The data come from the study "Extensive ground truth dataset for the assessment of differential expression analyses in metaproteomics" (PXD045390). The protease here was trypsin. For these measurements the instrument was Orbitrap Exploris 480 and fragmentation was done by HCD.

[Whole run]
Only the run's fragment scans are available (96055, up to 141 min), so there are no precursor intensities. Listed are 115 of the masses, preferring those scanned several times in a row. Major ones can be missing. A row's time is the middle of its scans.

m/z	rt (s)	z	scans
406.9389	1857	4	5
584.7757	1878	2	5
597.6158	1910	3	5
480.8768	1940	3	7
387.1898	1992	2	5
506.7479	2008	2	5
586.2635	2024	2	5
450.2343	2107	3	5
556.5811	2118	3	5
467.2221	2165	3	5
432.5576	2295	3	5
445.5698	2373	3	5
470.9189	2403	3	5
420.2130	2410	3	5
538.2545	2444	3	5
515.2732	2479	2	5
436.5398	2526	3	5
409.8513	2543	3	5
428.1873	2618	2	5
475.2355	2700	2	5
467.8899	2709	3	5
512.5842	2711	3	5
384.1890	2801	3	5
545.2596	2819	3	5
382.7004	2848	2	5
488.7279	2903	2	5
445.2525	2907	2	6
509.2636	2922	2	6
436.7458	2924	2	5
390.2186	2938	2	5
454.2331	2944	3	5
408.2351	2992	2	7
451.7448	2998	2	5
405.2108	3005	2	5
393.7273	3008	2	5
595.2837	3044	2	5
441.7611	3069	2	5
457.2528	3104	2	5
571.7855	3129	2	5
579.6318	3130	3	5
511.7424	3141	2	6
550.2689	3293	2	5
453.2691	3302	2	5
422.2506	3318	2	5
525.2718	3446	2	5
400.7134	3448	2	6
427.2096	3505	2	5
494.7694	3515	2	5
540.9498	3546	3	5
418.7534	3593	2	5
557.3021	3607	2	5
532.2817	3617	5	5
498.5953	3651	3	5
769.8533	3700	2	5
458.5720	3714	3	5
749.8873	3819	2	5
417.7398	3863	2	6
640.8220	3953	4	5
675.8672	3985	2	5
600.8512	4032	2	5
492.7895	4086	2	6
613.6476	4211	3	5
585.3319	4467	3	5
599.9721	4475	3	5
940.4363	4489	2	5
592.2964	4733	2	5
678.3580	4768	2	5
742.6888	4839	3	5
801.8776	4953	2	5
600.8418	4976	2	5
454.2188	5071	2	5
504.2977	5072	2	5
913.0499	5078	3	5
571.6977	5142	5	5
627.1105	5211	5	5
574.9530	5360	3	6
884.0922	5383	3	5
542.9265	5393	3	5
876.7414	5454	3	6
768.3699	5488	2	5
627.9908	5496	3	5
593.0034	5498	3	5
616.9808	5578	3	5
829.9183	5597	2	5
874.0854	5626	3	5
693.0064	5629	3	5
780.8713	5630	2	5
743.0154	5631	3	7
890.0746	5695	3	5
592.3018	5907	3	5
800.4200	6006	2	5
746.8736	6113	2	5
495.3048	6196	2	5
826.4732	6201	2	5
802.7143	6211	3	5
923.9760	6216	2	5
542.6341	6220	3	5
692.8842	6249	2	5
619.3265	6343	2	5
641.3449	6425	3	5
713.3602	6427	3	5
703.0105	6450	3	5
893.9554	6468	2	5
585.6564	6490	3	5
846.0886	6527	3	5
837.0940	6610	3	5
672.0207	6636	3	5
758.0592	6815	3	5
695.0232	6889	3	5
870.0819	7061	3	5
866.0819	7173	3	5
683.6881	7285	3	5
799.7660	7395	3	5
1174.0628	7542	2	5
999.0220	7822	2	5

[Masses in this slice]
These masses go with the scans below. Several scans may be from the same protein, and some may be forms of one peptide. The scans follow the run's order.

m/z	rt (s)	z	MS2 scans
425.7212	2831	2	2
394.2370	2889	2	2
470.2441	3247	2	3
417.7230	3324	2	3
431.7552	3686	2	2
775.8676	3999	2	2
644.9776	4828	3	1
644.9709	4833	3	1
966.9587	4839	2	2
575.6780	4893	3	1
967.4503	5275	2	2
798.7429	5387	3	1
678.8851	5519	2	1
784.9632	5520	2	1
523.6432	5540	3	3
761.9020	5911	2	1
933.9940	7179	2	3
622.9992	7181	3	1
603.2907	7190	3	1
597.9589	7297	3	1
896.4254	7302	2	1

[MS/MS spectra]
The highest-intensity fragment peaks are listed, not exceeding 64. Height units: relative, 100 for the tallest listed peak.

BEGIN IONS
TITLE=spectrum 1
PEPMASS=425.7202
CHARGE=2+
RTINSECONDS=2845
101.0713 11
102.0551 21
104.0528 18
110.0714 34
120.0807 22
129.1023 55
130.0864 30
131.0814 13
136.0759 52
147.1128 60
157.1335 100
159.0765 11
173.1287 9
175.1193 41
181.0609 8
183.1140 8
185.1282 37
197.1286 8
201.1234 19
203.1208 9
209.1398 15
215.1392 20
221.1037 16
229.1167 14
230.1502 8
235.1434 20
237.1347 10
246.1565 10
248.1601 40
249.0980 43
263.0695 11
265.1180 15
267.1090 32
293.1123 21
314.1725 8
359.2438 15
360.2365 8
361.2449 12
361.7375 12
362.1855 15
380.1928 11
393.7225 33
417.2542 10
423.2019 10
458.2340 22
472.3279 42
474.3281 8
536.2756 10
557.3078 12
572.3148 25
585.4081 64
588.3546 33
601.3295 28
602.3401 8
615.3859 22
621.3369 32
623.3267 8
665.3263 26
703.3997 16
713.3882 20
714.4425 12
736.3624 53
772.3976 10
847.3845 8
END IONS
Best hit: M[Oxidation]DNLLTK [90%]
From: Fructokinase (frk, Q1MM08, Rhizobium johnstonii)
Fragment annotation:
m/z 147.1128: y1
m/z 248.1601: y2
m/z 361.2449: y3
m/z 474.3281: y4
m/z 703.3997: y6
m/z 263.0695: b2
m/z 129.1023: y1-H2O
m/z 130.0864: y1-NH3
m/z 230.1502: y2-H2O
m/z 393.7225: precursor-CH4SO^2+
m/z 104.0528: Imm-M

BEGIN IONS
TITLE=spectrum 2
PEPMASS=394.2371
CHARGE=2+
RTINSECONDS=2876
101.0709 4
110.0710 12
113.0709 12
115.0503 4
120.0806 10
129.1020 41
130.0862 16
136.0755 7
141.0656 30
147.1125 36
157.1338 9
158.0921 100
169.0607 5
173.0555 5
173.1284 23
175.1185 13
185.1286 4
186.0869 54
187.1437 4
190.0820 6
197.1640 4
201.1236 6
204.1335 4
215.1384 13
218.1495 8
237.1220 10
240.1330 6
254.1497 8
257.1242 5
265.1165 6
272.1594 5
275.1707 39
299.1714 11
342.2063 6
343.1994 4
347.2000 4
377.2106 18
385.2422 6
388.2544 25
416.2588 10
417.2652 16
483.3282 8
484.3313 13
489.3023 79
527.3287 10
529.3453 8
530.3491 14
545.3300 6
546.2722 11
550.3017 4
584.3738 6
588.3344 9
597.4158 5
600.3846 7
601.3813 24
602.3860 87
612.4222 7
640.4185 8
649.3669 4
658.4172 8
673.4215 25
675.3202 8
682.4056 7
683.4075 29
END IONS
Best hit: NALTLGAK [99%]
From: Fructokinase (frk, Q1MM08, Rhizobium johnstonii)
Fragment annotation:
m/z 147.1125: y1
m/z 218.1495: y2
m/z 275.1707: y3
m/z 388.2544: y4
m/z 489.3023: y5
m/z 602.3860: y6
m/z 673.4215: y7
m/z 186.0869: b2
m/z 299.1714: b3
m/z 129.1020: y1-H2O
m/z 130.0862: y1-NH3
m/z 201.1236: y2-NH3
m/z 584.3738: y6-H2O
m/z 169.0607: b2-NH3
m/z 158.0921: a2
m/z 157.1338: int. AL-CO
m/z 185.1286: int. AL
m/z 187.1437: int. LT-CO
m/z 215.1384: int. LT
m/z 254.1497: int. TLG-H2O
m/z 272.1594: int. TLG
m/z 343.1994: int. TLGA
m/z 385.2422: int. LTLG

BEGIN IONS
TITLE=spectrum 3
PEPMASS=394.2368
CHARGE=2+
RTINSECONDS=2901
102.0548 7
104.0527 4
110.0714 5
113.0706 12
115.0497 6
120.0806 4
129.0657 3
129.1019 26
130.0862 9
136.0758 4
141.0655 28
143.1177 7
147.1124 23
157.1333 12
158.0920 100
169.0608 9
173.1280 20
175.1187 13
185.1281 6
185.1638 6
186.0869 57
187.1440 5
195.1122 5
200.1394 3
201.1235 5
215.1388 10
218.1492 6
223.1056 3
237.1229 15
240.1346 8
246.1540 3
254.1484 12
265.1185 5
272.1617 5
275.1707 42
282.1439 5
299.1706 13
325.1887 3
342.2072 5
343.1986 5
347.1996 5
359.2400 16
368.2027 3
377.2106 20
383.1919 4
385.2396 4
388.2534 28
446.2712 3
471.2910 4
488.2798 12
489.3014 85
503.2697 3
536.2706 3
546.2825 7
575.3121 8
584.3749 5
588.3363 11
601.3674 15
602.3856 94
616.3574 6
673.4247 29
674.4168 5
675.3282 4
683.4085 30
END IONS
Same precursor as scan 2 and at about the same time. Shared peaks include that scan's b3, y1, y2, y3, y4, y5, y6 and y7.
Best hit: NALTLGAK [99%]
From: Fructokinase (frk, Q1MM08, Rhizobium johnstonii)
Fragment annotation:
m/z 147.1124: y1
m/z 218.1492: y2
m/z 275.1707: y3
m/z 388.2534: y4
m/z 489.3014: y5
m/z 602.3856: y6
m/z 673.4247: y7
m/z 186.0869: b2
m/z 299.1706: b3
m/z 129.1019: y1-H2O
m/z 130.0862: y1-NH3
m/z 200.1394: y2-H2O
m/z 201.1235: y2-NH3
m/z 471.2910: y5-H2O
m/z 584.3749: y6-H2O
m/z 169.0608: b2-NH3
m/z 282.1439: b3-NH3
m/z 383.1919: b4-NH3
m/z 158.0920: a2
m/z 129.0657: int. GA
m/z 157.1333: int. AL-CO
m/z 185.1281: int. AL
m/z 187.1440: int. LT-CO
m/z 215.1388: int. LT
m/z 254.1484: int. TLG-H2O
m/z 272.1617: int. TLG
m/z 343.1986: int. TLGA

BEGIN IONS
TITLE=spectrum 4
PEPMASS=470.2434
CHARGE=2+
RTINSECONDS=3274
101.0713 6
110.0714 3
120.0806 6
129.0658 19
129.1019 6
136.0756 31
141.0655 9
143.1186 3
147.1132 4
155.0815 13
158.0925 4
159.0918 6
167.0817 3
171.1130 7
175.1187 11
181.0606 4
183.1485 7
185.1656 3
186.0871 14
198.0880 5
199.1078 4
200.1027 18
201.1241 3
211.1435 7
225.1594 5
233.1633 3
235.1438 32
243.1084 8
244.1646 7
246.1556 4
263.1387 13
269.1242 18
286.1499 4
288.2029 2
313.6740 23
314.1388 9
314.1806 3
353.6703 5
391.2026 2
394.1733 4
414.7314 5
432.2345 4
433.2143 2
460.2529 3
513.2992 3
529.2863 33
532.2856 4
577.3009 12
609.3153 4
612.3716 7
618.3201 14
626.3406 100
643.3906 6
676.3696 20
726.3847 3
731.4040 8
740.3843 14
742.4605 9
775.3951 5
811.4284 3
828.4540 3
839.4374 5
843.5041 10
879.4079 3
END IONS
Best hit: AGANPPWAR [99%]
From: Fructokinase (frk, Q1MM08, Rhizobium johnstonii)
Fragment annotation:
m/z 175.1187: y1
m/z 246.1556: y2
m/z 432.2345: y3
m/z 529.2863: y4
m/z 626.3406: y5
m/z 313.6740: y5^2+
m/z 740.3843: y6
m/z 129.0658: b2
m/z 200.1027: b3
m/z 158.0925: y1-NH3
m/z 609.3153: y5-NH3
m/z 394.1733: b5-NH3
m/z 101.0713: a2
m/z 186.0871: int. AN
m/z 243.1084: int. GAN
m/z 159.0918: Imm-W

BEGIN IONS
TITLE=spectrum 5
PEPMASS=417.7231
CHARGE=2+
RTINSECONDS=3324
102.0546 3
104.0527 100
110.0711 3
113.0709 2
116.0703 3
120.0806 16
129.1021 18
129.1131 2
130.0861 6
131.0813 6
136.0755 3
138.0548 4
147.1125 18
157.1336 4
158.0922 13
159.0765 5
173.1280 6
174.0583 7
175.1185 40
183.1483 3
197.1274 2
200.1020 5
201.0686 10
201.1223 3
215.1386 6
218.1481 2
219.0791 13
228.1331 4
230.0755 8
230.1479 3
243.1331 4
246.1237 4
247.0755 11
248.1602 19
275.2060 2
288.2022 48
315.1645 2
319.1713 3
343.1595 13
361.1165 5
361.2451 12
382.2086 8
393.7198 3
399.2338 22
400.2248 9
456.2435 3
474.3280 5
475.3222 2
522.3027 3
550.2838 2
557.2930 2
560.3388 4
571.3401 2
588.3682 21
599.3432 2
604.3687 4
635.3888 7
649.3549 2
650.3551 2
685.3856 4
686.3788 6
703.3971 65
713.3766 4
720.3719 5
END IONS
Compared with scan 1, the neutral mass is about 15.99 Da lighter. Shared peaks include that scan's y1, y2, y3, y4 and y6. Shifted by that mass: that scan's b2 to 247.0755.
Best hit: MDNLLTK [99%]
From: Fructokinase (frk, Q1MM08, Rhizobium johnstonii)
Fragment annotation:
m/z 147.1125: y1
m/z 248.1602: y2
m/z 361.2451: y3
m/z 474.3280: y4
m/z 588.3682: y5
m/z 703.3971: y6
m/z 247.0755: b2
m/z 361.1165: b3
m/z 129.1021: y1-H2O
m/z 130.0861: y1-NH3
m/z 230.1479: y2-H2O
m/z 571.3401: y5-NH3
m/z 685.3856: y6-H2O
m/z 219.0791: a2
m/z 197.1274: int. LT-H2O
m/z 215.1386: int. LT
m/z 228.1331: int. NL
m/z 230.0755: int. DN
m/z 343.1595: int. DNL
m/z 456.2435: int. DNLL
m/z 104.0527: Imm-M

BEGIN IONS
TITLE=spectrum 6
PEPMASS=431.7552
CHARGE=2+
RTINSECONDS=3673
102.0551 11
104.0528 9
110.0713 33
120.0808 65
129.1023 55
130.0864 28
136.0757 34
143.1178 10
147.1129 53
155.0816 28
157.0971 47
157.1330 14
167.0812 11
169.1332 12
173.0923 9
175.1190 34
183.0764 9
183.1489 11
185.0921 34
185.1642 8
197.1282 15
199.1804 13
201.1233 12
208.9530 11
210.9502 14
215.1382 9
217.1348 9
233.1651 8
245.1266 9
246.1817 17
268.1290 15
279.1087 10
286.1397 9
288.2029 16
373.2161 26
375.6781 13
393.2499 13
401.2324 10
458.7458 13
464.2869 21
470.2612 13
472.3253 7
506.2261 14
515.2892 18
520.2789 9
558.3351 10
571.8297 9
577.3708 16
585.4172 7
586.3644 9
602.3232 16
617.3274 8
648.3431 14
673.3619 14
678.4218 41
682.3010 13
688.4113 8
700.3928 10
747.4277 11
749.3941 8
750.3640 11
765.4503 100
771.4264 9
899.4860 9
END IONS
Best hit: PSTIAFVK [99%]
From: Fructokinase (frk, Q1MM08, Rhizobium johnstonii)
Fragment annotation:
m/z 147.1129: y1
m/z 246.1817: y2
m/z 393.2499: y3
m/z 464.2869: y4
m/z 577.3708: y5
m/z 678.4218: y6
m/z 765.4503: y7
m/z 185.0921: b2
m/z 286.1397: b3
m/z 470.2612: b5
m/z 617.3274: b6
m/z 129.1023: y1-H2O
m/z 130.0864: y1-NH3
m/z 167.0812: b2-H2O
m/z 268.1290: b3-H2O
m/z 157.0971: a2
m/z 197.1282: int. TI-H2O
m/z 215.1382: int. TI
m/z 120.0808: Imm-F

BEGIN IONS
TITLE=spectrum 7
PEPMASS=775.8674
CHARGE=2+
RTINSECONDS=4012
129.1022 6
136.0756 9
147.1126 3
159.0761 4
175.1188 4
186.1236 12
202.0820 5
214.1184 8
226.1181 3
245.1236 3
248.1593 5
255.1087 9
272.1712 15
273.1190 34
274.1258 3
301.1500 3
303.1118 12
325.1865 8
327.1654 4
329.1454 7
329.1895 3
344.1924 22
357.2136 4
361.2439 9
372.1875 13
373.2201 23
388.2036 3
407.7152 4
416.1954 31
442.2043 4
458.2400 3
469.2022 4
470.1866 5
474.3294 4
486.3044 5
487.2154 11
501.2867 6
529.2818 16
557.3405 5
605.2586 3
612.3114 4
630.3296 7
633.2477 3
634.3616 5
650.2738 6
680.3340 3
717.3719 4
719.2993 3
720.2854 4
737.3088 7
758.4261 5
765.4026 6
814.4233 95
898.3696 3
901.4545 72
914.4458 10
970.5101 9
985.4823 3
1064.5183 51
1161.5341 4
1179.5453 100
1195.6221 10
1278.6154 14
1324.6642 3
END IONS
Best hit: ASNVDYSPC[Carbamidomethyl]AITPR [99%]
From: Fructokinase (frk, Q1MM08, Rhizobium johnstonii)
Fragment annotation:
m/z 175.1188: y1
m/z 272.1712: y2
m/z 373.2201: y3
m/z 486.3044: y4
m/z 557.3405: y5
m/z 717.3719: y6
m/z 814.4233: y7
m/z 407.7152: y7^2+
m/z 901.4545: y8
m/z 1064.5183: y9
m/z 1179.5453: y10
m/z 1278.6154: y11
m/z 159.0761: b2
m/z 273.1190: b3
m/z 372.1875: b4
m/z 487.2154: b5
m/z 650.2738: b6
m/z 737.3088: b7
m/z 1161.5341: y10-H2O
m/z 255.1087: b3-H2O
m/z 469.2022: b5-H2O
m/z 470.1866: b5-NH3
m/z 633.2477: b6-NH3
m/z 719.2993: b7-H2O
m/z 720.2854: b7-NH3
m/z 245.1236: a3
m/z 344.1924: a4
m/z 186.1236: int. NV-CO
m/z 202.0820: int. SN
m/z 214.1184: int. NV
m/z 301.1500: int. SNV
m/z 329.1454: int. NVD
m/z 136.0756: Imm-Y

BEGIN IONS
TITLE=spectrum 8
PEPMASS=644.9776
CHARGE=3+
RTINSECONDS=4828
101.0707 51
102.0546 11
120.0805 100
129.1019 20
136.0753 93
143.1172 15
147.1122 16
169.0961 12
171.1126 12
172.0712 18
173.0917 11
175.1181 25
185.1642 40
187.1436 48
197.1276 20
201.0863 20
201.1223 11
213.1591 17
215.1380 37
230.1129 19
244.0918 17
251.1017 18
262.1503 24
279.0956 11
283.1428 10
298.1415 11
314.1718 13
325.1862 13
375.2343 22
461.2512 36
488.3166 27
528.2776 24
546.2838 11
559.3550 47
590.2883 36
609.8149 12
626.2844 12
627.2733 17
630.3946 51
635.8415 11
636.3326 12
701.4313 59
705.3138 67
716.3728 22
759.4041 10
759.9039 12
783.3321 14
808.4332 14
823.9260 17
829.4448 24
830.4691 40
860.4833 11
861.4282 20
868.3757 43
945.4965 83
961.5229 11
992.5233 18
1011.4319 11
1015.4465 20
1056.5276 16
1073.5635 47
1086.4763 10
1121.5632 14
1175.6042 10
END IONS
Best hit: LVNGQATYAFYDEGTAGR [90%]
From: Fructokinase (frk, Q1MM08, Rhizobium johnstonii)
Fragment annotation:
m/z 175.1181: y1
m/z 590.2883: y6
m/z 705.3138: y7
m/z 868.3757: y8
m/z 1015.4465: y9
m/z 1086.4763: y10
m/z 213.1591: b2
m/z 185.1642: a2
m/z 230.1129: int. GTA
m/z 101.0707: Imm-Q
m/z 102.0546: Imm-E
m/z 120.0805: Imm-F
m/z 136.0753: Imm-Y
Likely co-fragmented peptide: LTQDEAAALLSR (2+, m/z 644.35): b2 215.1380, y2 262.1503, y3 375.2343, y4 488.3166, y5 559.3550, y6 630.3946, y7 701.4313, y8 830.4691, y9 945.4965

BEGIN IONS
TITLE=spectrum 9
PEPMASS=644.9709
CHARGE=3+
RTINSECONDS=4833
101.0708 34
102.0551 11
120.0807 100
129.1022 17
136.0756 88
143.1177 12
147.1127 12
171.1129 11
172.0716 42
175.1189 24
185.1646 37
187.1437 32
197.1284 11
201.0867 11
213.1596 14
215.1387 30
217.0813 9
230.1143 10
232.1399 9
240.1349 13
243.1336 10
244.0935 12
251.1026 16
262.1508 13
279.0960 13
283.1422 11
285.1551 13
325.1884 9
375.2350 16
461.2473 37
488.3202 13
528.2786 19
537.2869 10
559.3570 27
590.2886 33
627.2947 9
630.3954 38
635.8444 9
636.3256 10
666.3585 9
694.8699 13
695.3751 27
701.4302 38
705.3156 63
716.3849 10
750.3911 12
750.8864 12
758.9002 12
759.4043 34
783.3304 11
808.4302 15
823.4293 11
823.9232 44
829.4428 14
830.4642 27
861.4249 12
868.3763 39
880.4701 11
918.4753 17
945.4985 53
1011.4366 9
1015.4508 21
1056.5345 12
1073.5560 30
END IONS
Same precursor as scan 8 and at about the same time. The peaks in common include that scan's b2, y1, y6, y7, y8 and y9.
Best hit: LVNGQATYAFYDEGTAGR [90%]
From: Fructokinase (frk, Q1MM08, Rhizobium johnstonii)
Fragment annotation:
m/z 175.1189: y1
m/z 232.1399: y2
m/z 461.2473: y5
m/z 590.2886: y6
m/z 705.3156: y7
m/z 868.3763: y8
m/z 1015.4508: y9
m/z 213.1596: b2
m/z 918.4753: b9
m/z 666.3585: b7-H2O
m/z 185.1646: a2
m/z 230.1143: int. GTA
m/z 101.0708: Imm-Q
m/z 102.0551: Imm-E
m/z 120.0807: Imm-F
m/z 136.0756: Imm-Y
Likely co-fragmented peptide: LTQDEAAALLSR (2+, m/z 644.35): b2 215.1387, y2 262.1508, y3 375.2350, y4 488.3202, y5 559.3570, y6 630.3954, y7 701.4302, y9 945.4985, y10 1073.5560

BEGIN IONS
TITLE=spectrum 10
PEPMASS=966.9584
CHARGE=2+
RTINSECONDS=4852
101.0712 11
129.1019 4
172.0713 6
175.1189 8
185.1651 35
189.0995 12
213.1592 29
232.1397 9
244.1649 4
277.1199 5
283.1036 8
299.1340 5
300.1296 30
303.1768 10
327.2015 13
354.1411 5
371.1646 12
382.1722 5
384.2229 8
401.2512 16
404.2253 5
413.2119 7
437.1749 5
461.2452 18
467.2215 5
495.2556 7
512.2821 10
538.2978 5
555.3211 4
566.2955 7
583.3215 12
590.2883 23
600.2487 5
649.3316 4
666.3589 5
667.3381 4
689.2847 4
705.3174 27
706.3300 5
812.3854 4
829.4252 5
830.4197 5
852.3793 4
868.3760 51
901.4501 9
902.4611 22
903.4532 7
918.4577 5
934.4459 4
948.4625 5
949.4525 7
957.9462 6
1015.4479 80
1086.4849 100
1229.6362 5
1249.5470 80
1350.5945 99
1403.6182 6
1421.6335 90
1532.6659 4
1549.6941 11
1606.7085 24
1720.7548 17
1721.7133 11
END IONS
The same neutral mass as scan 8, in a different charge state and at about the same time. The peaks in common include scan 8's b2, y1, y6, y7, y8, y9 and y10.
Best hit: LVNGQATYAFYDEGTAGR [99%]
From: Fructokinase (frk, Q1MM08, Rhizobium johnstonii)
Fragment annotation:
m/z 175.1189: y1
m/z 232.1397: y2
m/z 303.1768: y3
m/z 404.2253: y4
m/z 461.2452: y5
m/z 590.2883: y6
m/z 705.3174: y7
m/z 868.3760: y8
m/z 1015.4479: y9
m/z 1086.4849: y10
m/z 1249.5470: y11
m/z 1350.5945: y12
m/z 1421.6335: y13
m/z 1549.6941: y14
m/z 1606.7085: y15
m/z 1720.7548: y16
m/z 213.1592: b2
m/z 327.2015: b3
m/z 384.2229: b4
m/z 512.2821: b5
m/z 583.3215: b6
m/z 918.4577: b9
m/z 1403.6182: y13-H2O
m/z 1532.6659: y14-NH3
m/z 495.2556: b5-NH3
m/z 566.2955: b6-NH3
m/z 666.3589: b7-H2O
m/z 667.3381: b7-NH3
m/z 829.4252: b8-H2O
m/z 185.1651: a2
m/z 555.3211: a6
m/z 957.9462: precursor-H2O^2+
m/z 172.0713: int. NG
m/z 300.1296: int. NGQ
m/z 371.1646: int. NGQA
m/z 101.0712: Imm-Q

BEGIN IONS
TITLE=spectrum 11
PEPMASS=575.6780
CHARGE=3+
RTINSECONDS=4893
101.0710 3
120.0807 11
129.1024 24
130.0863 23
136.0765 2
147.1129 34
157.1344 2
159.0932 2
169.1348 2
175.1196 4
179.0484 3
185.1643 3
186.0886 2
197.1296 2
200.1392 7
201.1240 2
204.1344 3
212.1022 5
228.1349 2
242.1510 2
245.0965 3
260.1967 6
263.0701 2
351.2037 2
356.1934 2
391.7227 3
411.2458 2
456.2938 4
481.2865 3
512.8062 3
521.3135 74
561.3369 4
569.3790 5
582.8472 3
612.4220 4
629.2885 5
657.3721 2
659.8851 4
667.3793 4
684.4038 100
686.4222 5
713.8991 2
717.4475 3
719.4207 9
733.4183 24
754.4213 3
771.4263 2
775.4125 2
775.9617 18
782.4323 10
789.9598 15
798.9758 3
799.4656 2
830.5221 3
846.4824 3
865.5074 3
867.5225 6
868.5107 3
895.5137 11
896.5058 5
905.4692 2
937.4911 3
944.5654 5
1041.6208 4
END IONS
Best hit: RVISLDPNIRPGFIK [99%]
From: Fructokinase (frk, Q1MM08, Rhizobium johnstonii)
Fragment annotation:
m/z 147.1129: y1
m/z 260.1967: y2
m/z 204.1344: y3^2+
m/z 561.3369: y5
m/z 717.4475: y6
m/z 830.5221: y7
m/z 944.5654: y8
m/z 1041.6208: y9
m/z 521.3135: y9^2+
m/z 456.2938: b4
m/z 569.3790: b5
m/z 684.4038: b6
m/z 582.8472: b10^2+
m/z 659.8851: b12^2+
m/z 733.4183: b13^2+
m/z 789.9598: b14^2+
m/z 129.1024: y1-H2O
m/z 130.0863: y1-NH3
m/z 512.8062: y9-NH3^2+
m/z 775.9617: y14-H2O^2+
m/z 120.0807: b2-NH3^2+
m/z 667.3793: b6-NH3
m/z 200.1392: int. NI-CO
m/z 201.1240: int. IS
m/z 212.1022: int. PN
m/z 228.1349: int. NI
m/z 481.2865: int. PNIR

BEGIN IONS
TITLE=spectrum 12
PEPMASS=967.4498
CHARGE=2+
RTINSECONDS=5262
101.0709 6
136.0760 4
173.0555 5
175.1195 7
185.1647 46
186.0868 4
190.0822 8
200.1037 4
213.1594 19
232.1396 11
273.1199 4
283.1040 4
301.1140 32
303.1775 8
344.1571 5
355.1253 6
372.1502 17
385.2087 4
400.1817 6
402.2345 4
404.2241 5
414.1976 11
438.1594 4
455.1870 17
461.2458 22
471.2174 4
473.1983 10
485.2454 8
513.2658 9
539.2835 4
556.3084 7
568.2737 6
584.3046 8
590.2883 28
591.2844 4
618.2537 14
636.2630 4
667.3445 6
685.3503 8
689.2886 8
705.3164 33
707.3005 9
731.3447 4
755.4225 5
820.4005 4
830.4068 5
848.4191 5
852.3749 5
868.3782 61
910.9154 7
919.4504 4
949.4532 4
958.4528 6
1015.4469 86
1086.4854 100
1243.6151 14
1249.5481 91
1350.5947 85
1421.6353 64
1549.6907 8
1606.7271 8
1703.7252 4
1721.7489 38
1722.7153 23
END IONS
Against scan 8, this peptide measures about 0.97 Da heavier. The peaks in common include that scan's b2, y1, y6, y7, y8, y9 and y10.
Best hit: LVN[Deamidated]GQATYAFYDEGTAGR [99%]
From: Fructokinase (frk, Q1MM08, Rhizobium johnstonii)
Fragment annotation:
m/z 175.1195: y1
m/z 232.1396: y2
m/z 303.1775: y3
m/z 404.2241: y4
m/z 461.2458: y5
m/z 590.2883: y6
m/z 705.3164: y7
m/z 868.3782: y8
m/z 1015.4469: y9
m/z 1086.4854: y10
m/z 1249.5481: y11
m/z 1350.5947: y12
m/z 1421.6353: y13
m/z 1549.6907: y14
m/z 1721.7489: y16
m/z 910.9154: y17^2+
m/z 213.1594: b2
m/z 385.2087: b4
m/z 513.2658: b5
m/z 584.3046: b6
m/z 685.3503: b7
m/z 848.4191: b8
m/z 919.4504: b9
m/z 1703.7252: y16-H2O
m/z 852.3749: y16-H2O^2+
m/z 667.3445: b7-H2O
m/z 830.4068: b8-H2O
m/z 185.1647: a2
m/z 556.3084: a6
m/z 958.4528: precursor-H2O^2+
m/z 173.0555: int. N[Deamidated]G
m/z 186.0868: int. GQ
m/z 200.1037: int. QA
m/z 301.1140: int. N[Deamidated]GQ
m/z 372.1502: int. N[Deamidated]GQA
m/z 400.1817: int. VN[Deamidated]GQ
m/z 101.0709: Imm-Q
m/z 136.0760: Imm-Y

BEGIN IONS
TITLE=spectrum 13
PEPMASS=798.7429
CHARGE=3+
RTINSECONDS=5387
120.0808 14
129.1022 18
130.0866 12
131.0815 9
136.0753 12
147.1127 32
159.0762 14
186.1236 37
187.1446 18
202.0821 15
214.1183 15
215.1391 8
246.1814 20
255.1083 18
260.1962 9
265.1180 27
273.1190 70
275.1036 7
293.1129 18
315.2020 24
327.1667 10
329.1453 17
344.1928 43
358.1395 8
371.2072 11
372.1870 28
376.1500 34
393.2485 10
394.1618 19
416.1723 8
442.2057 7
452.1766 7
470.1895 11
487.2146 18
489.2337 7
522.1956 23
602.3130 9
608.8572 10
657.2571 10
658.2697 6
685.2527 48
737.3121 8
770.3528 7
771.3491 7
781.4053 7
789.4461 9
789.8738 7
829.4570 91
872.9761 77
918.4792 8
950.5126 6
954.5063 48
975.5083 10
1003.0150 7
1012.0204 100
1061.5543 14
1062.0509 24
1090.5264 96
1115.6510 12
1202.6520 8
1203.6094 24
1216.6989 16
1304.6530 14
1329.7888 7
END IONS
Against scan 7, this peptide measures about 843.49 Da heavier. The peaks in common include that scan's b2, b3, b4, b5 and b7. Shifted by that mass, divided by the ion's charge: scan 7's y2 to 1115.6510 (y10 here), y3 to 1216.6989 (y11 here), y4 to 1329.7888 (y12 here), y7^2+ to 829.4570 (y15^2+ here).
Best hit: ASNVDYSPC[Carbamidomethyl]AITPRPSTIAFVK [99%]
From: Fructokinase (frk, Q1MM08, Rhizobium johnstonii)
Fragment annotation:
m/z 147.1127: y1
m/z 246.1814: y2
m/z 393.2485: y3
m/z 1115.6510: y10
m/z 1216.6989: y11
m/z 608.8572: y11^2+
m/z 1329.7888: y12
m/z 829.4570: y15^2+
m/z 872.9761: y16^2+
m/z 954.5063: y17^2+
m/z 1012.0204: y18^2+
m/z 1061.5543: y19^2+
m/z 159.0762: b2
m/z 273.1190: b3
m/z 372.1870: b4
m/z 487.2146: b5
m/z 737.3121: b7
m/z 129.1022: y1-H2O
m/z 130.0866: y1-NH3
m/z 1003.0150: y18-H2O^2+
m/z 255.1083: b3-H2O
m/z 470.1895: b5-NH3
m/z 131.0815: a2
m/z 344.1928: a4
m/z 186.1236: int. NV-CO
m/z 187.1446: int. IT-CO
m/z 202.0821: int. SN
m/z 214.1183: int. NV
m/z 215.1391: int. IT
m/z 329.1453: int. NVD
m/z 120.0808: Imm-F
m/z 136.0753: Imm-Y
m/z 1062.0509: y19^2+ M+1

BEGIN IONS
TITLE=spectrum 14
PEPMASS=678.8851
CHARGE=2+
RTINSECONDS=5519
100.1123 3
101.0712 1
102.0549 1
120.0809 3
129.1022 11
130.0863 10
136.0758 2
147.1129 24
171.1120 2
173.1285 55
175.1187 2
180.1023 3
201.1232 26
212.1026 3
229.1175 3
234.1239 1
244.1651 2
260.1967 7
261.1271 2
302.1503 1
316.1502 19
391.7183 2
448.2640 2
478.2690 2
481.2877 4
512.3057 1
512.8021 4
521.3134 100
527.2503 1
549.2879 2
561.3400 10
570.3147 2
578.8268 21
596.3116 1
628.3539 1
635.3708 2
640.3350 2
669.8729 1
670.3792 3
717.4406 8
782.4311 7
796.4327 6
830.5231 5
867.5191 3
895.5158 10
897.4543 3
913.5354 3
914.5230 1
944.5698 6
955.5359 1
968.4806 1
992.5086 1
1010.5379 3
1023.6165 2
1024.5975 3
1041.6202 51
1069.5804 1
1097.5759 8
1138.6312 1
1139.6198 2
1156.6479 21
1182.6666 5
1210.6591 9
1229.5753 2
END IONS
Compared with scan 11, this peptide measures about 368.26 Da lighter. The peaks in common include scan 11's y1, y2, y5, y6, y7, y8, y9 and y9^2+. Moved by the same mass, divided by the ion's charge: that scan's b5 to 201.1232 (b2 here), b6 to 316.1502 (b3 here), b13^2+ to 549.2879 (b10^2+ here).
Best hit: SLDPNIRPGFIK [99%]
From: Fructokinase (frk, Q1MM08, Rhizobium johnstonii)
Fragment annotation:
m/z 147.1129: y1
m/z 260.1967: y2
m/z 561.3400: y5
m/z 717.4406: y6
m/z 830.5231: y7
m/z 944.5698: y8
m/z 1041.6202: y9
m/z 521.3134: y9^2+
m/z 1156.6479: y10
m/z 578.8268: y10^2+
m/z 635.3708: y11^2+
m/z 201.1232: b2
m/z 316.1502: b3
m/z 527.2503: b5
m/z 640.3350: b6
m/z 796.4327: b7
m/z 1097.5759: b10
m/z 549.2879: b10^2+
m/z 1210.6591: b11
m/z 129.1022: y1-H2O
m/z 130.0863: y1-NH3
m/z 1024.5975: y9-NH3
m/z 512.8021: y9-NH3^2+
m/z 1138.6312: y10-H2O
m/z 1139.6198: y10-NH3
m/z 570.3147: y10-NH3^2+
m/z 173.1285: a2
m/z 1069.5804: a10
m/z 1182.6666: a11
m/z 212.1026: int. PN
m/z 229.1175: int. LD
m/z 302.1503: int. PGF
m/z 481.2877: int. PNIR
m/z 120.0809: Imm-F

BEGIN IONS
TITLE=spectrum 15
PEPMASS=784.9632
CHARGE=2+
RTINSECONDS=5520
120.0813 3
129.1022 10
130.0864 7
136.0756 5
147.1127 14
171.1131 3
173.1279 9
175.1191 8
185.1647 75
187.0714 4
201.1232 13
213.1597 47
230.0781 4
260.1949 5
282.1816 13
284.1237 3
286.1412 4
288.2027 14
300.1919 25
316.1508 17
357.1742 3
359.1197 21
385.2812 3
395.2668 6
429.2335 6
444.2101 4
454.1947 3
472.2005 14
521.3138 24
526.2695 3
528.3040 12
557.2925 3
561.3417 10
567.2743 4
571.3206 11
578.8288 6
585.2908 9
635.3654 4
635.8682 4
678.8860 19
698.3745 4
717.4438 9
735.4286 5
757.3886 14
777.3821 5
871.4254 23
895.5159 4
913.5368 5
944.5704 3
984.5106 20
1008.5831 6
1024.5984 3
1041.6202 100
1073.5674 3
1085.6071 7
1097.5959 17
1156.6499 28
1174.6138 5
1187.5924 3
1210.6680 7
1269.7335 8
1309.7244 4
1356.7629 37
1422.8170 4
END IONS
Against scan 11, this peptide measures about 156.10 Da lighter. Recurring here: that scan's y1, y2, y5, y6, y8, y9 and y9^2+. Shifted by that mass: that scan's b4 to 300.1919 (b3 here), b6 to 528.3040 (b5 here).
Best hit: VISLDPNIRPGFIK [99%]
From: Fructokinase (frk, Q1MM08, Rhizobium johnstonii)
Fragment annotation:
m/z 147.1127: y1
m/z 260.1949: y2
m/z 561.3417: y5
m/z 717.4438: y6
m/z 944.5704: y8
m/z 1041.6202: y9
m/z 521.3138: y9^2+
m/z 1156.6499: y10
m/z 578.8288: y10^2+
m/z 1269.7335: y11
m/z 635.3654: y11^2+
m/z 1356.7629: y12
m/z 678.8860: y12^2+
m/z 735.4286: y13^2+
m/z 213.1597: b2
m/z 300.1919: b3
m/z 528.3040: b5
m/z 1008.5831: b9
m/z 1309.7244: b12
m/z 1422.8170: b13
m/z 129.1022: y1-H2O
m/z 130.0864: y1-NH3
m/z 1024.5984: y9-NH3
m/z 282.1816: b3-H2O
m/z 395.2668: b4-H2O
m/z 185.1647: a2
m/z 173.1279: int. IS-CO
m/z 201.1232: int. IS
m/z 316.1508: int. SLD
m/z 429.2335: int. ISLD
m/z 120.0813: Imm-F
m/z 635.8682: y11^2+ M+1
Likely co-fragmented peptide: DGGEILINGEPADIR (2+, m/z 784.90): y1 175.1191, b3 230.0781, y2 288.2027, b4 359.1197, b5 472.2005, y5 571.3206, b6 585.2908, b7 698.3745, y7 757.3886, y8 871.4254, y9 984.5106, y10 1097.5959

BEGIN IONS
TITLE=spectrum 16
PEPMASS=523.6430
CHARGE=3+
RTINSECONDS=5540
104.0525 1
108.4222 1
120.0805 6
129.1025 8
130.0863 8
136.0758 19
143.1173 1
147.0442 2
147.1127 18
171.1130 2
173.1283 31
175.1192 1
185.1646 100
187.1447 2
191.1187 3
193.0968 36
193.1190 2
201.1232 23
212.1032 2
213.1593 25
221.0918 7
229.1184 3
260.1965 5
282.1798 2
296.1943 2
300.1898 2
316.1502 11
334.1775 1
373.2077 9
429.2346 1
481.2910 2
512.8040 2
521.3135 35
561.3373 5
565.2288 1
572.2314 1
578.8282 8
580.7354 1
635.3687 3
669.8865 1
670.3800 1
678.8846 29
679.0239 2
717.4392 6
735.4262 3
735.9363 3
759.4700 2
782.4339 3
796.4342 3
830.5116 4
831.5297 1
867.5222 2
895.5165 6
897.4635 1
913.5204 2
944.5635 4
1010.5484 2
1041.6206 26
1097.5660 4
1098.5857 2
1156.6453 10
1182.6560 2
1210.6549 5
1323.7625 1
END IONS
The same neutral mass as scan 15, in a different charge state and at about the same time. The peaks in common include scan 15's y8, y9, y9^2+, y10, y10^2+, y11^2+, y12^2+ and y13^2+.
Best hit: VISLDPNIRPGFIK [99%]
From: Fructokinase (frk, Q1MM08, Rhizobium johnstonii)
Fragment annotation:
m/z 147.1127: y1
m/z 260.1965: y2
m/z 561.3373: y5
m/z 717.4392: y6
m/z 944.5635: y8
m/z 1041.6206: y9
m/z 521.3135: y9^2+
m/z 1156.6453: y10
m/z 578.8282: y10^2+
m/z 635.3687: y11^2+
m/z 678.8846: y12^2+
m/z 735.4262: y13^2+
m/z 213.1593: b2
m/z 300.1898: b3
m/z 129.1025: y1-H2O
m/z 130.0863: y1-NH3
m/z 512.8040: y9-NH3^2+
m/z 282.1798: b3-H2O
m/z 185.1646: a2
m/z 173.1283: int. IS-CO
m/z 201.1232: int. IS
m/z 212.1032: int. PN
m/z 229.1184: int. LD
m/z 316.1502: int. SLD
m/z 429.2346: int. ISLD
m/z 481.2910: int. PNIR
m/z 120.0805: Imm-F

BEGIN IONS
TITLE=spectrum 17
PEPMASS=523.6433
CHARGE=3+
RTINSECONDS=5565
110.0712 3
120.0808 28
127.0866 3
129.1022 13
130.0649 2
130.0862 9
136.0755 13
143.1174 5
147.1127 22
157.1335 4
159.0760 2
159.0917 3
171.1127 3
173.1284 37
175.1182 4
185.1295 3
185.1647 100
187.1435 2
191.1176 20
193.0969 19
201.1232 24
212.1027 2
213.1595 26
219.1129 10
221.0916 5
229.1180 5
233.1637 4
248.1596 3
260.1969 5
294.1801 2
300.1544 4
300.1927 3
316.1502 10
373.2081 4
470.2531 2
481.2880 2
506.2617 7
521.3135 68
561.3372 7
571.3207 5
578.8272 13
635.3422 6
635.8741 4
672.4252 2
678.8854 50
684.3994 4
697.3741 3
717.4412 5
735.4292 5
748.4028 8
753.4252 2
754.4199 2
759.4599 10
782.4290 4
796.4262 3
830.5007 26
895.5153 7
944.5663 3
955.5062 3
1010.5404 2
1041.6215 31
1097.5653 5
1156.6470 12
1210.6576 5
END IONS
The same precursor as scan 16 and at about the same time. Shared peaks include that scan's y6, y8, y9, y9^2+, y10, y10^2+, y12^2+ and y13^2+.
Best hit: VISLDPNIRPGFIK [99%]
From: Fructokinase (frk, Q1MM08, Rhizobium johnstonii)
Fragment annotation:
m/z 147.1127: y1
m/z 260.1969: y2
m/z 561.3372: y5
m/z 717.4412: y6
m/z 944.5663: y8
m/z 1041.6215: y9
m/z 521.3135: y9^2+
m/z 1156.6470: y10
m/z 578.8272: y10^2+
m/z 678.8854: y12^2+
m/z 735.4292: y13^2+
m/z 213.1595: b2
m/z 300.1927: b3
m/z 129.1022: y1-H2O
m/z 130.0862: y1-NH3
m/z 185.1647: a2
m/z 173.1284: int. IS-CO
m/z 201.1232: int. IS
m/z 212.1027: int. PN
m/z 229.1180: int. LD
m/z 316.1502: int. SLD
m/z 481.2880: int. PNIR
m/z 120.0808: Imm-F

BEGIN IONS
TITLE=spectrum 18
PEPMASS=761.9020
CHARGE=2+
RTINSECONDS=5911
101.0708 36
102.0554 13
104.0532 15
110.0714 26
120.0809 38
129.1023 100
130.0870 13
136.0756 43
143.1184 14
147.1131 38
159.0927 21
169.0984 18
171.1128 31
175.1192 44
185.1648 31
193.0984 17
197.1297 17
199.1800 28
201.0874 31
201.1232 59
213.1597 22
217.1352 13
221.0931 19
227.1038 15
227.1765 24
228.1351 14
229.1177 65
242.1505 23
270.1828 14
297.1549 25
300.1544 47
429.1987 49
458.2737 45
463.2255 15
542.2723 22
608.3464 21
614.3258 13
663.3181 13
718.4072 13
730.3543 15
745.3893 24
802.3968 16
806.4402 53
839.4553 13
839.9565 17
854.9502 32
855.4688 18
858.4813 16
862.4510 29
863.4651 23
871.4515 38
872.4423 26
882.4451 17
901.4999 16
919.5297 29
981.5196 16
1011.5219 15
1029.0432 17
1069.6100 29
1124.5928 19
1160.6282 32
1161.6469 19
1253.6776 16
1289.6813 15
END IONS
Best hit: unidentified

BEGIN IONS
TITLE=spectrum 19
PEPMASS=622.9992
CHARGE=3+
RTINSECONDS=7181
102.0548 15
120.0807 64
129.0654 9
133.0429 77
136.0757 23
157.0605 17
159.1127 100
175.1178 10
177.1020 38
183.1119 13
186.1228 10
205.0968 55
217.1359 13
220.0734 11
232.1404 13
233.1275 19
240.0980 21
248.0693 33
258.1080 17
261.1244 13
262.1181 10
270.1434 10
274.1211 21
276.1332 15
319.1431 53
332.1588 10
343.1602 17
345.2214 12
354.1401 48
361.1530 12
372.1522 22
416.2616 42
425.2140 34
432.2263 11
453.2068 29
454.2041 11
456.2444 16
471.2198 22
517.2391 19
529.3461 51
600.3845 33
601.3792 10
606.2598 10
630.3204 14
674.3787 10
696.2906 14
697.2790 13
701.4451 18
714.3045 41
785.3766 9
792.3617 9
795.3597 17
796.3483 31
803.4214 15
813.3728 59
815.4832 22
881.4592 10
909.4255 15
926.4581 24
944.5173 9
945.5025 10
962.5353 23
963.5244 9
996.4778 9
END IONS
Best hit: GFAPYAGGAIFNTAIALGR [99%]
From: Fructokinase (frk, Q1MM08, Rhizobium johnstonii)
Fragment annotation:
m/z 175.1178: y1
m/z 232.1404: y2
m/z 345.2214: y3
m/z 416.2616: y4
m/z 529.3461: y5
m/z 600.3845: y6
m/z 815.4832: y8
m/z 962.5353: y9
m/z 205.0968: b2
m/z 276.1332: b3
m/z 792.3617: b9
m/z 944.5173: y9-H2O
m/z 945.5025: y9-NH3
m/z 177.1020: a2
m/z 332.1588: int. APY
m/z 517.2391: int. PYAGGA
m/z 120.0807: Imm-F
m/z 136.0757: Imm-Y

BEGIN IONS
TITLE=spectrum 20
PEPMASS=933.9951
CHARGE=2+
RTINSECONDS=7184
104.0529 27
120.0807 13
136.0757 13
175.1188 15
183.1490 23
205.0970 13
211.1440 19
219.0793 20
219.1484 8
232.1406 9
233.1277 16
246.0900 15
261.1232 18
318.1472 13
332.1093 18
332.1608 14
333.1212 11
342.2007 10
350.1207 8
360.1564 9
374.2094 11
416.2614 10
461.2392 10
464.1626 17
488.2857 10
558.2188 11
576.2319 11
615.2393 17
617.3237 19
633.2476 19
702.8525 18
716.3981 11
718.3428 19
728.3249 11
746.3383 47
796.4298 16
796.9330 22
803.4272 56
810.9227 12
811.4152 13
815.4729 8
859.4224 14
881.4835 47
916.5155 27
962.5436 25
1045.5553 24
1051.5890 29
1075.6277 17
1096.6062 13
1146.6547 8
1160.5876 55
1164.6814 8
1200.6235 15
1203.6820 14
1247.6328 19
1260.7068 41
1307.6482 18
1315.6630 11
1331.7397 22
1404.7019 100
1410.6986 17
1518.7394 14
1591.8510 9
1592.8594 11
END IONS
Same neutral mass as scan 19, at another charge and at about the same time. Shared peaks include scan 19's b2, y1, y2, y4, y8 and y9.
Best hit: GFAPYAGGAIFNTAIALGR [99%]
From: Fructokinase (frk, Q1MM08, Rhizobium johnstonii)
Fragment annotation:
m/z 175.1188: y1
m/z 232.1406: y2
m/z 416.2614: y4
m/z 815.4729: y8
m/z 962.5436: y9
m/z 1075.6277: y10
m/z 1146.6547: y11
m/z 1203.6820: y12
m/z 1260.7068: y13
m/z 1331.7397: y14
m/z 1591.8510: y16
m/z 796.4298: y16^2+
m/z 205.0970: b2
m/z 120.0807: Imm-F
m/z 136.0757: Imm-Y
m/z 796.9330: y16^2+ M+1
m/z 1592.8594: y16 M+1
Likely co-fragmented peptide: MSMNPFDEISVEEALR (2+, m/z 934.43): b2 219.0793, b3 350.1207, b4 464.1626, y4 488.2857, y5 617.3237, y6 716.3981, y7 803.4272, y8 916.5155, y9 1045.5553, y11 1307.6482, y12 1404.7019, y13 1518.7394

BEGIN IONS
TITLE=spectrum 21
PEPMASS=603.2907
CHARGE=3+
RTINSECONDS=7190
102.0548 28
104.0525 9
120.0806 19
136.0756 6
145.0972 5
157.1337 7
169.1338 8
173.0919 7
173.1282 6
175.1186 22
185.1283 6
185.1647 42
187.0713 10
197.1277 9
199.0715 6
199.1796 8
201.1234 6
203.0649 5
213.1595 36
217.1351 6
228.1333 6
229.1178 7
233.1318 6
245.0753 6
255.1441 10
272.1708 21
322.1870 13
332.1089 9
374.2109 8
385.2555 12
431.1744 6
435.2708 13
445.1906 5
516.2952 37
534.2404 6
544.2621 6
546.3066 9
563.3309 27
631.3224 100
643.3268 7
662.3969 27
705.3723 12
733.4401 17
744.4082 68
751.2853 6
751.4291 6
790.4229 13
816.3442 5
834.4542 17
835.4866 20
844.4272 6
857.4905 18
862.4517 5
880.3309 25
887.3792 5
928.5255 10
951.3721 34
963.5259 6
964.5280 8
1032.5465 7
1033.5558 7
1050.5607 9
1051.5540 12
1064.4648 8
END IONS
Best hit: M[Oxidation]ILC[Carbamidomethyl]C[Carbamidomethyl]GEALIDMLPR [99%]
From: Fructokinase (frk, Q1MM08, Rhizobium johnstonii)
Fragment annotation:
m/z 175.1186: y1
m/z 272.1708: y2
m/z 385.2555: y3
m/z 516.2952: y4
m/z 631.3224: y5
m/z 744.4082: y6
m/z 857.4905: y7
m/z 928.5255: y8
m/z 374.2109: b3
m/z 534.2404: b4
m/z 751.2853: b6
m/z 880.3309: b7
m/z 951.3721: b8
m/z 1064.4648: b9
m/z 255.1441: y2-NH3
m/z 197.1277: b2-CH4SO
m/z 887.3792: b8-CH4SO
m/z 233.1318: a2
m/z 157.1337: int. AL-CO
m/z 185.1283: int. AL
m/z 187.0713: int. GE
m/z 201.1234: int. ID-CO
m/z 229.1178: int. ID
m/z 102.0548: Imm-E
m/z 104.0525: Imm-M
Likely co-fragmented peptide: VLVSDELSETAVQIFR (3+, m/z 602.66): b2 213.1595, y2 322.1870, y3 435.2708, y4 563.3309, b6 643.3268, y5 662.3969, y8 963.5259, y9 1050.5607

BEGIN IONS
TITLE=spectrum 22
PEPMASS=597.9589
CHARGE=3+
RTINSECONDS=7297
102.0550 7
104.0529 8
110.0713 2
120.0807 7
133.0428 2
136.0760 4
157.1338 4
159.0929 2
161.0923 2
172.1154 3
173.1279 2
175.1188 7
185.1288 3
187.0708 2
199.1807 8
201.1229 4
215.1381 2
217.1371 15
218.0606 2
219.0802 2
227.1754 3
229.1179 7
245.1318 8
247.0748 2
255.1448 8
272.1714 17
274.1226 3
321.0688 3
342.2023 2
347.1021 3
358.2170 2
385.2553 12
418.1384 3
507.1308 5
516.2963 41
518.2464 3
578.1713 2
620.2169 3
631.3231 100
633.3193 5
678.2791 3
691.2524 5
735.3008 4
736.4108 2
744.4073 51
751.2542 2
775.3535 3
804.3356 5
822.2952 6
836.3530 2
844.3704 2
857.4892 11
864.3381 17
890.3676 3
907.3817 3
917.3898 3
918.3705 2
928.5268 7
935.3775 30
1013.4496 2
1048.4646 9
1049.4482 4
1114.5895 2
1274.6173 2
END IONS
Relative to scan 21, this peptide measures about 16.00 Da lighter. Shared peaks include scan 21's y1, y2, y3, y4, y5, y6, y7 and y8. Moved by the same mass: that scan's b3 to 358.2170, b4 to 518.2464, b6 to 735.3008, b7 to 864.3381, b8 to 935.3775.
Best hit: MILC[Carbamidomethyl]C[Carbamidomethyl]GEALIDMLPR [99%]
From: Fructokinase (frk, Q1MM08, Rhizobium johnstonii)
Fragment annotation:
m/z 175.1188: y1
m/z 272.1714: y2
m/z 385.2553: y3
m/z 516.2963: y4
m/z 631.3231: y5
m/z 744.4073: y6
m/z 857.4892: y7
m/z 928.5268: y8
m/z 1114.5895: y10
m/z 1274.6173: y11
m/z 245.1318: b2
m/z 358.2170: b3
m/z 518.2464: b4
m/z 678.2791: b5
m/z 735.3008: b6
m/z 864.3381: b7
m/z 935.3775: b8
m/z 1048.4646: b9
m/z 255.1448: y2-NH3
m/z 217.1371: a2
m/z 907.3817: a8
m/z 157.1338: int. AL-CO
m/z 185.1288: int. AL
m/z 187.0708: int. GE
m/z 199.1807: int. IL-CO
m/z 201.1229: int. ID-CO
m/z 218.0606: int. C[Carbamidomethyl]G
m/z 219.0802: int. DM-CO
m/z 227.1754: int. IL
m/z 229.1179: int. ID
m/z 247.0748: int. DM
m/z 274.1226: int. LC[Carbamidomethyl]
m/z 321.0688: int. C[Carbamidomethyl]C[Carbamidomethyl]
m/z 342.2023: int. LID
m/z 347.1021: int. C[Carbamidomethyl]GE
m/z 418.1384: int. C[Carbamidomethyl]GEA
m/z 507.1308: int. C[Carbamidomethyl]C[Carbamidomethyl]GE
m/z 102.0550: Imm-E
m/z 104.0529: Imm-M
m/z 133.0428: Imm-C(cam)

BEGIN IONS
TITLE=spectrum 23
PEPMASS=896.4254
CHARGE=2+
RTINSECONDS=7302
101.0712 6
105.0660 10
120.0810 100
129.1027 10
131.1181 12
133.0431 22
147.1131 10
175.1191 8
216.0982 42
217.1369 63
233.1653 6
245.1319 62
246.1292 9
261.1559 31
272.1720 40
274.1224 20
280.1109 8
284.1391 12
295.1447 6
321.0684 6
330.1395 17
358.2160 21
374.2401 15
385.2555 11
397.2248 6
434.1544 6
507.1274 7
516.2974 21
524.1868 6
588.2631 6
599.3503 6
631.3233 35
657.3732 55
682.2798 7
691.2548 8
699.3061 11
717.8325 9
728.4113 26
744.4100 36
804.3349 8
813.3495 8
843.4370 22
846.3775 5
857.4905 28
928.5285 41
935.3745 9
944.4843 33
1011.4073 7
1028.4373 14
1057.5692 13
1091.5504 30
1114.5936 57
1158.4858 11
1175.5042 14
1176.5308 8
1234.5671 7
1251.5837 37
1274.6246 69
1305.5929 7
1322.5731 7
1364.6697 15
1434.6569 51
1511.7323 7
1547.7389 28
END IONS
Same neutral mass as scan 22, at another charge and at about the same time. The peaks in common include scan 22's y3, y4, y5, y6, y7, y8, y10 and y11.
Best hit: MILC[Carbamidomethyl]C[Carbamidomethyl]GEALIDMLPR [90%]
From: Fructokinase (frk, Q1MM08, Rhizobium johnstonii)
Fragment annotation:
m/z 175.1191: y1
m/z 272.1720: y2
m/z 385.2555: y3
m/z 516.2974: y4
m/z 631.3233: y5
m/z 744.4100: y6
m/z 857.4905: y7
m/z 928.5285: y8
m/z 1057.5692: y9
m/z 1114.5936: y10
m/z 1274.6246: y11
m/z 1434.6569: y12
m/z 717.8325: y12^2+
m/z 1547.7389: y13
m/z 245.1319: b2
m/z 358.2160: b3
m/z 935.3745: b8
m/z 217.1369: a2
m/z 246.1292: int. LC[Carbamidomethyl]-CO
m/z 274.1224: int. LC[Carbamidomethyl]
m/z 321.0684: int. C[Carbamidomethyl]C[Carbamidomethyl]
m/z 434.1544: int. LC[Carbamidomethyl]C[Carbamidomethyl]
m/z 133.0431: Imm-C(cam)
Likely co-fragmented peptide: SQNPNSANSQFFIC[Carbamidomethyl]FTDAPWLNK (3+, m/z 896.08): y1 147.1131, b2 216.0982, y2 261.1559, b3 330.1395, y3 374.2401, y5 657.3732, b7 699.3061, y6 728.4113, b8 813.3495, y7 843.4370, y8 944.4843, b10 1028.4373, y9 1091.5504, b11 1175.5042, y10 1251.5837, b12 1322.5731, y11 1364.6697, y12 1511.7323

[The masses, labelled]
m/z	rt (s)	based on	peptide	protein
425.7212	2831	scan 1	M[Oxidation]DNLLTK	frk
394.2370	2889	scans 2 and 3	NALTLGAK	frk
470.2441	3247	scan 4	AGANPPWAR	frk
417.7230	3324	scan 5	MDNLLTK	frk
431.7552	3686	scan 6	PSTIAFVK	frk
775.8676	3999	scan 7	ASNVDYSPC[Carbamidomethyl]AITPR	frk
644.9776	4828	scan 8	LVNGQATYAFYDEGTAGR	frk
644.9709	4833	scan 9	LVNGQATYAFYDEGTAGR	frk
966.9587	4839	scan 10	LVNGQATYAFYDEGTAGR	frk
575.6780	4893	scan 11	RVISLDPNIRPGFIK	frk
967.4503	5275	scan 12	LVN[Deamidated]GQATYAFYDEGTAGR	frk
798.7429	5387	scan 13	ASNVDYSPC[Carbamidomethyl]AITPRPSTIAFVK	frk
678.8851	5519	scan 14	SLDPNIRPGFIK	frk
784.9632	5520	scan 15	VISLDPNIRPGFIK	frk
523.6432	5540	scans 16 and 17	VISLDPNIRPGFIK	frk
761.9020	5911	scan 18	no label	-
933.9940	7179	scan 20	GFAPYAGGAIFNTAIALGR	frk
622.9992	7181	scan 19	GFAPYAGGAIFNTAIALGR	frk
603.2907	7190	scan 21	M[Oxidation]ILC[Carbamidomethyl]C[Carbamidomethyl]GEALIDMLPR	frk
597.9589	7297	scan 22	MILC[Carbamidomethyl]C[Carbamidomethyl]GEALIDMLPR	frk
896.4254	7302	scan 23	MILC[Carbamidomethyl]C[Carbamidomethyl]GEALIDMLPR	frk

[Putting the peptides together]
- Scans 1, 2, 3, 4, 5, 6, 7, 8, 9, 10, 11, 12, 13, 14, 15, 16, 17, 19, 20, 21, 22 and 23: 12 peptides of Fructokinase (frk, Q1MM08, Rhizobium johnstonii). These scans cover residues 1-15, 23-41, 67-106, 150-164, 261-267, 280-287 and 296-304 of its 308 residues.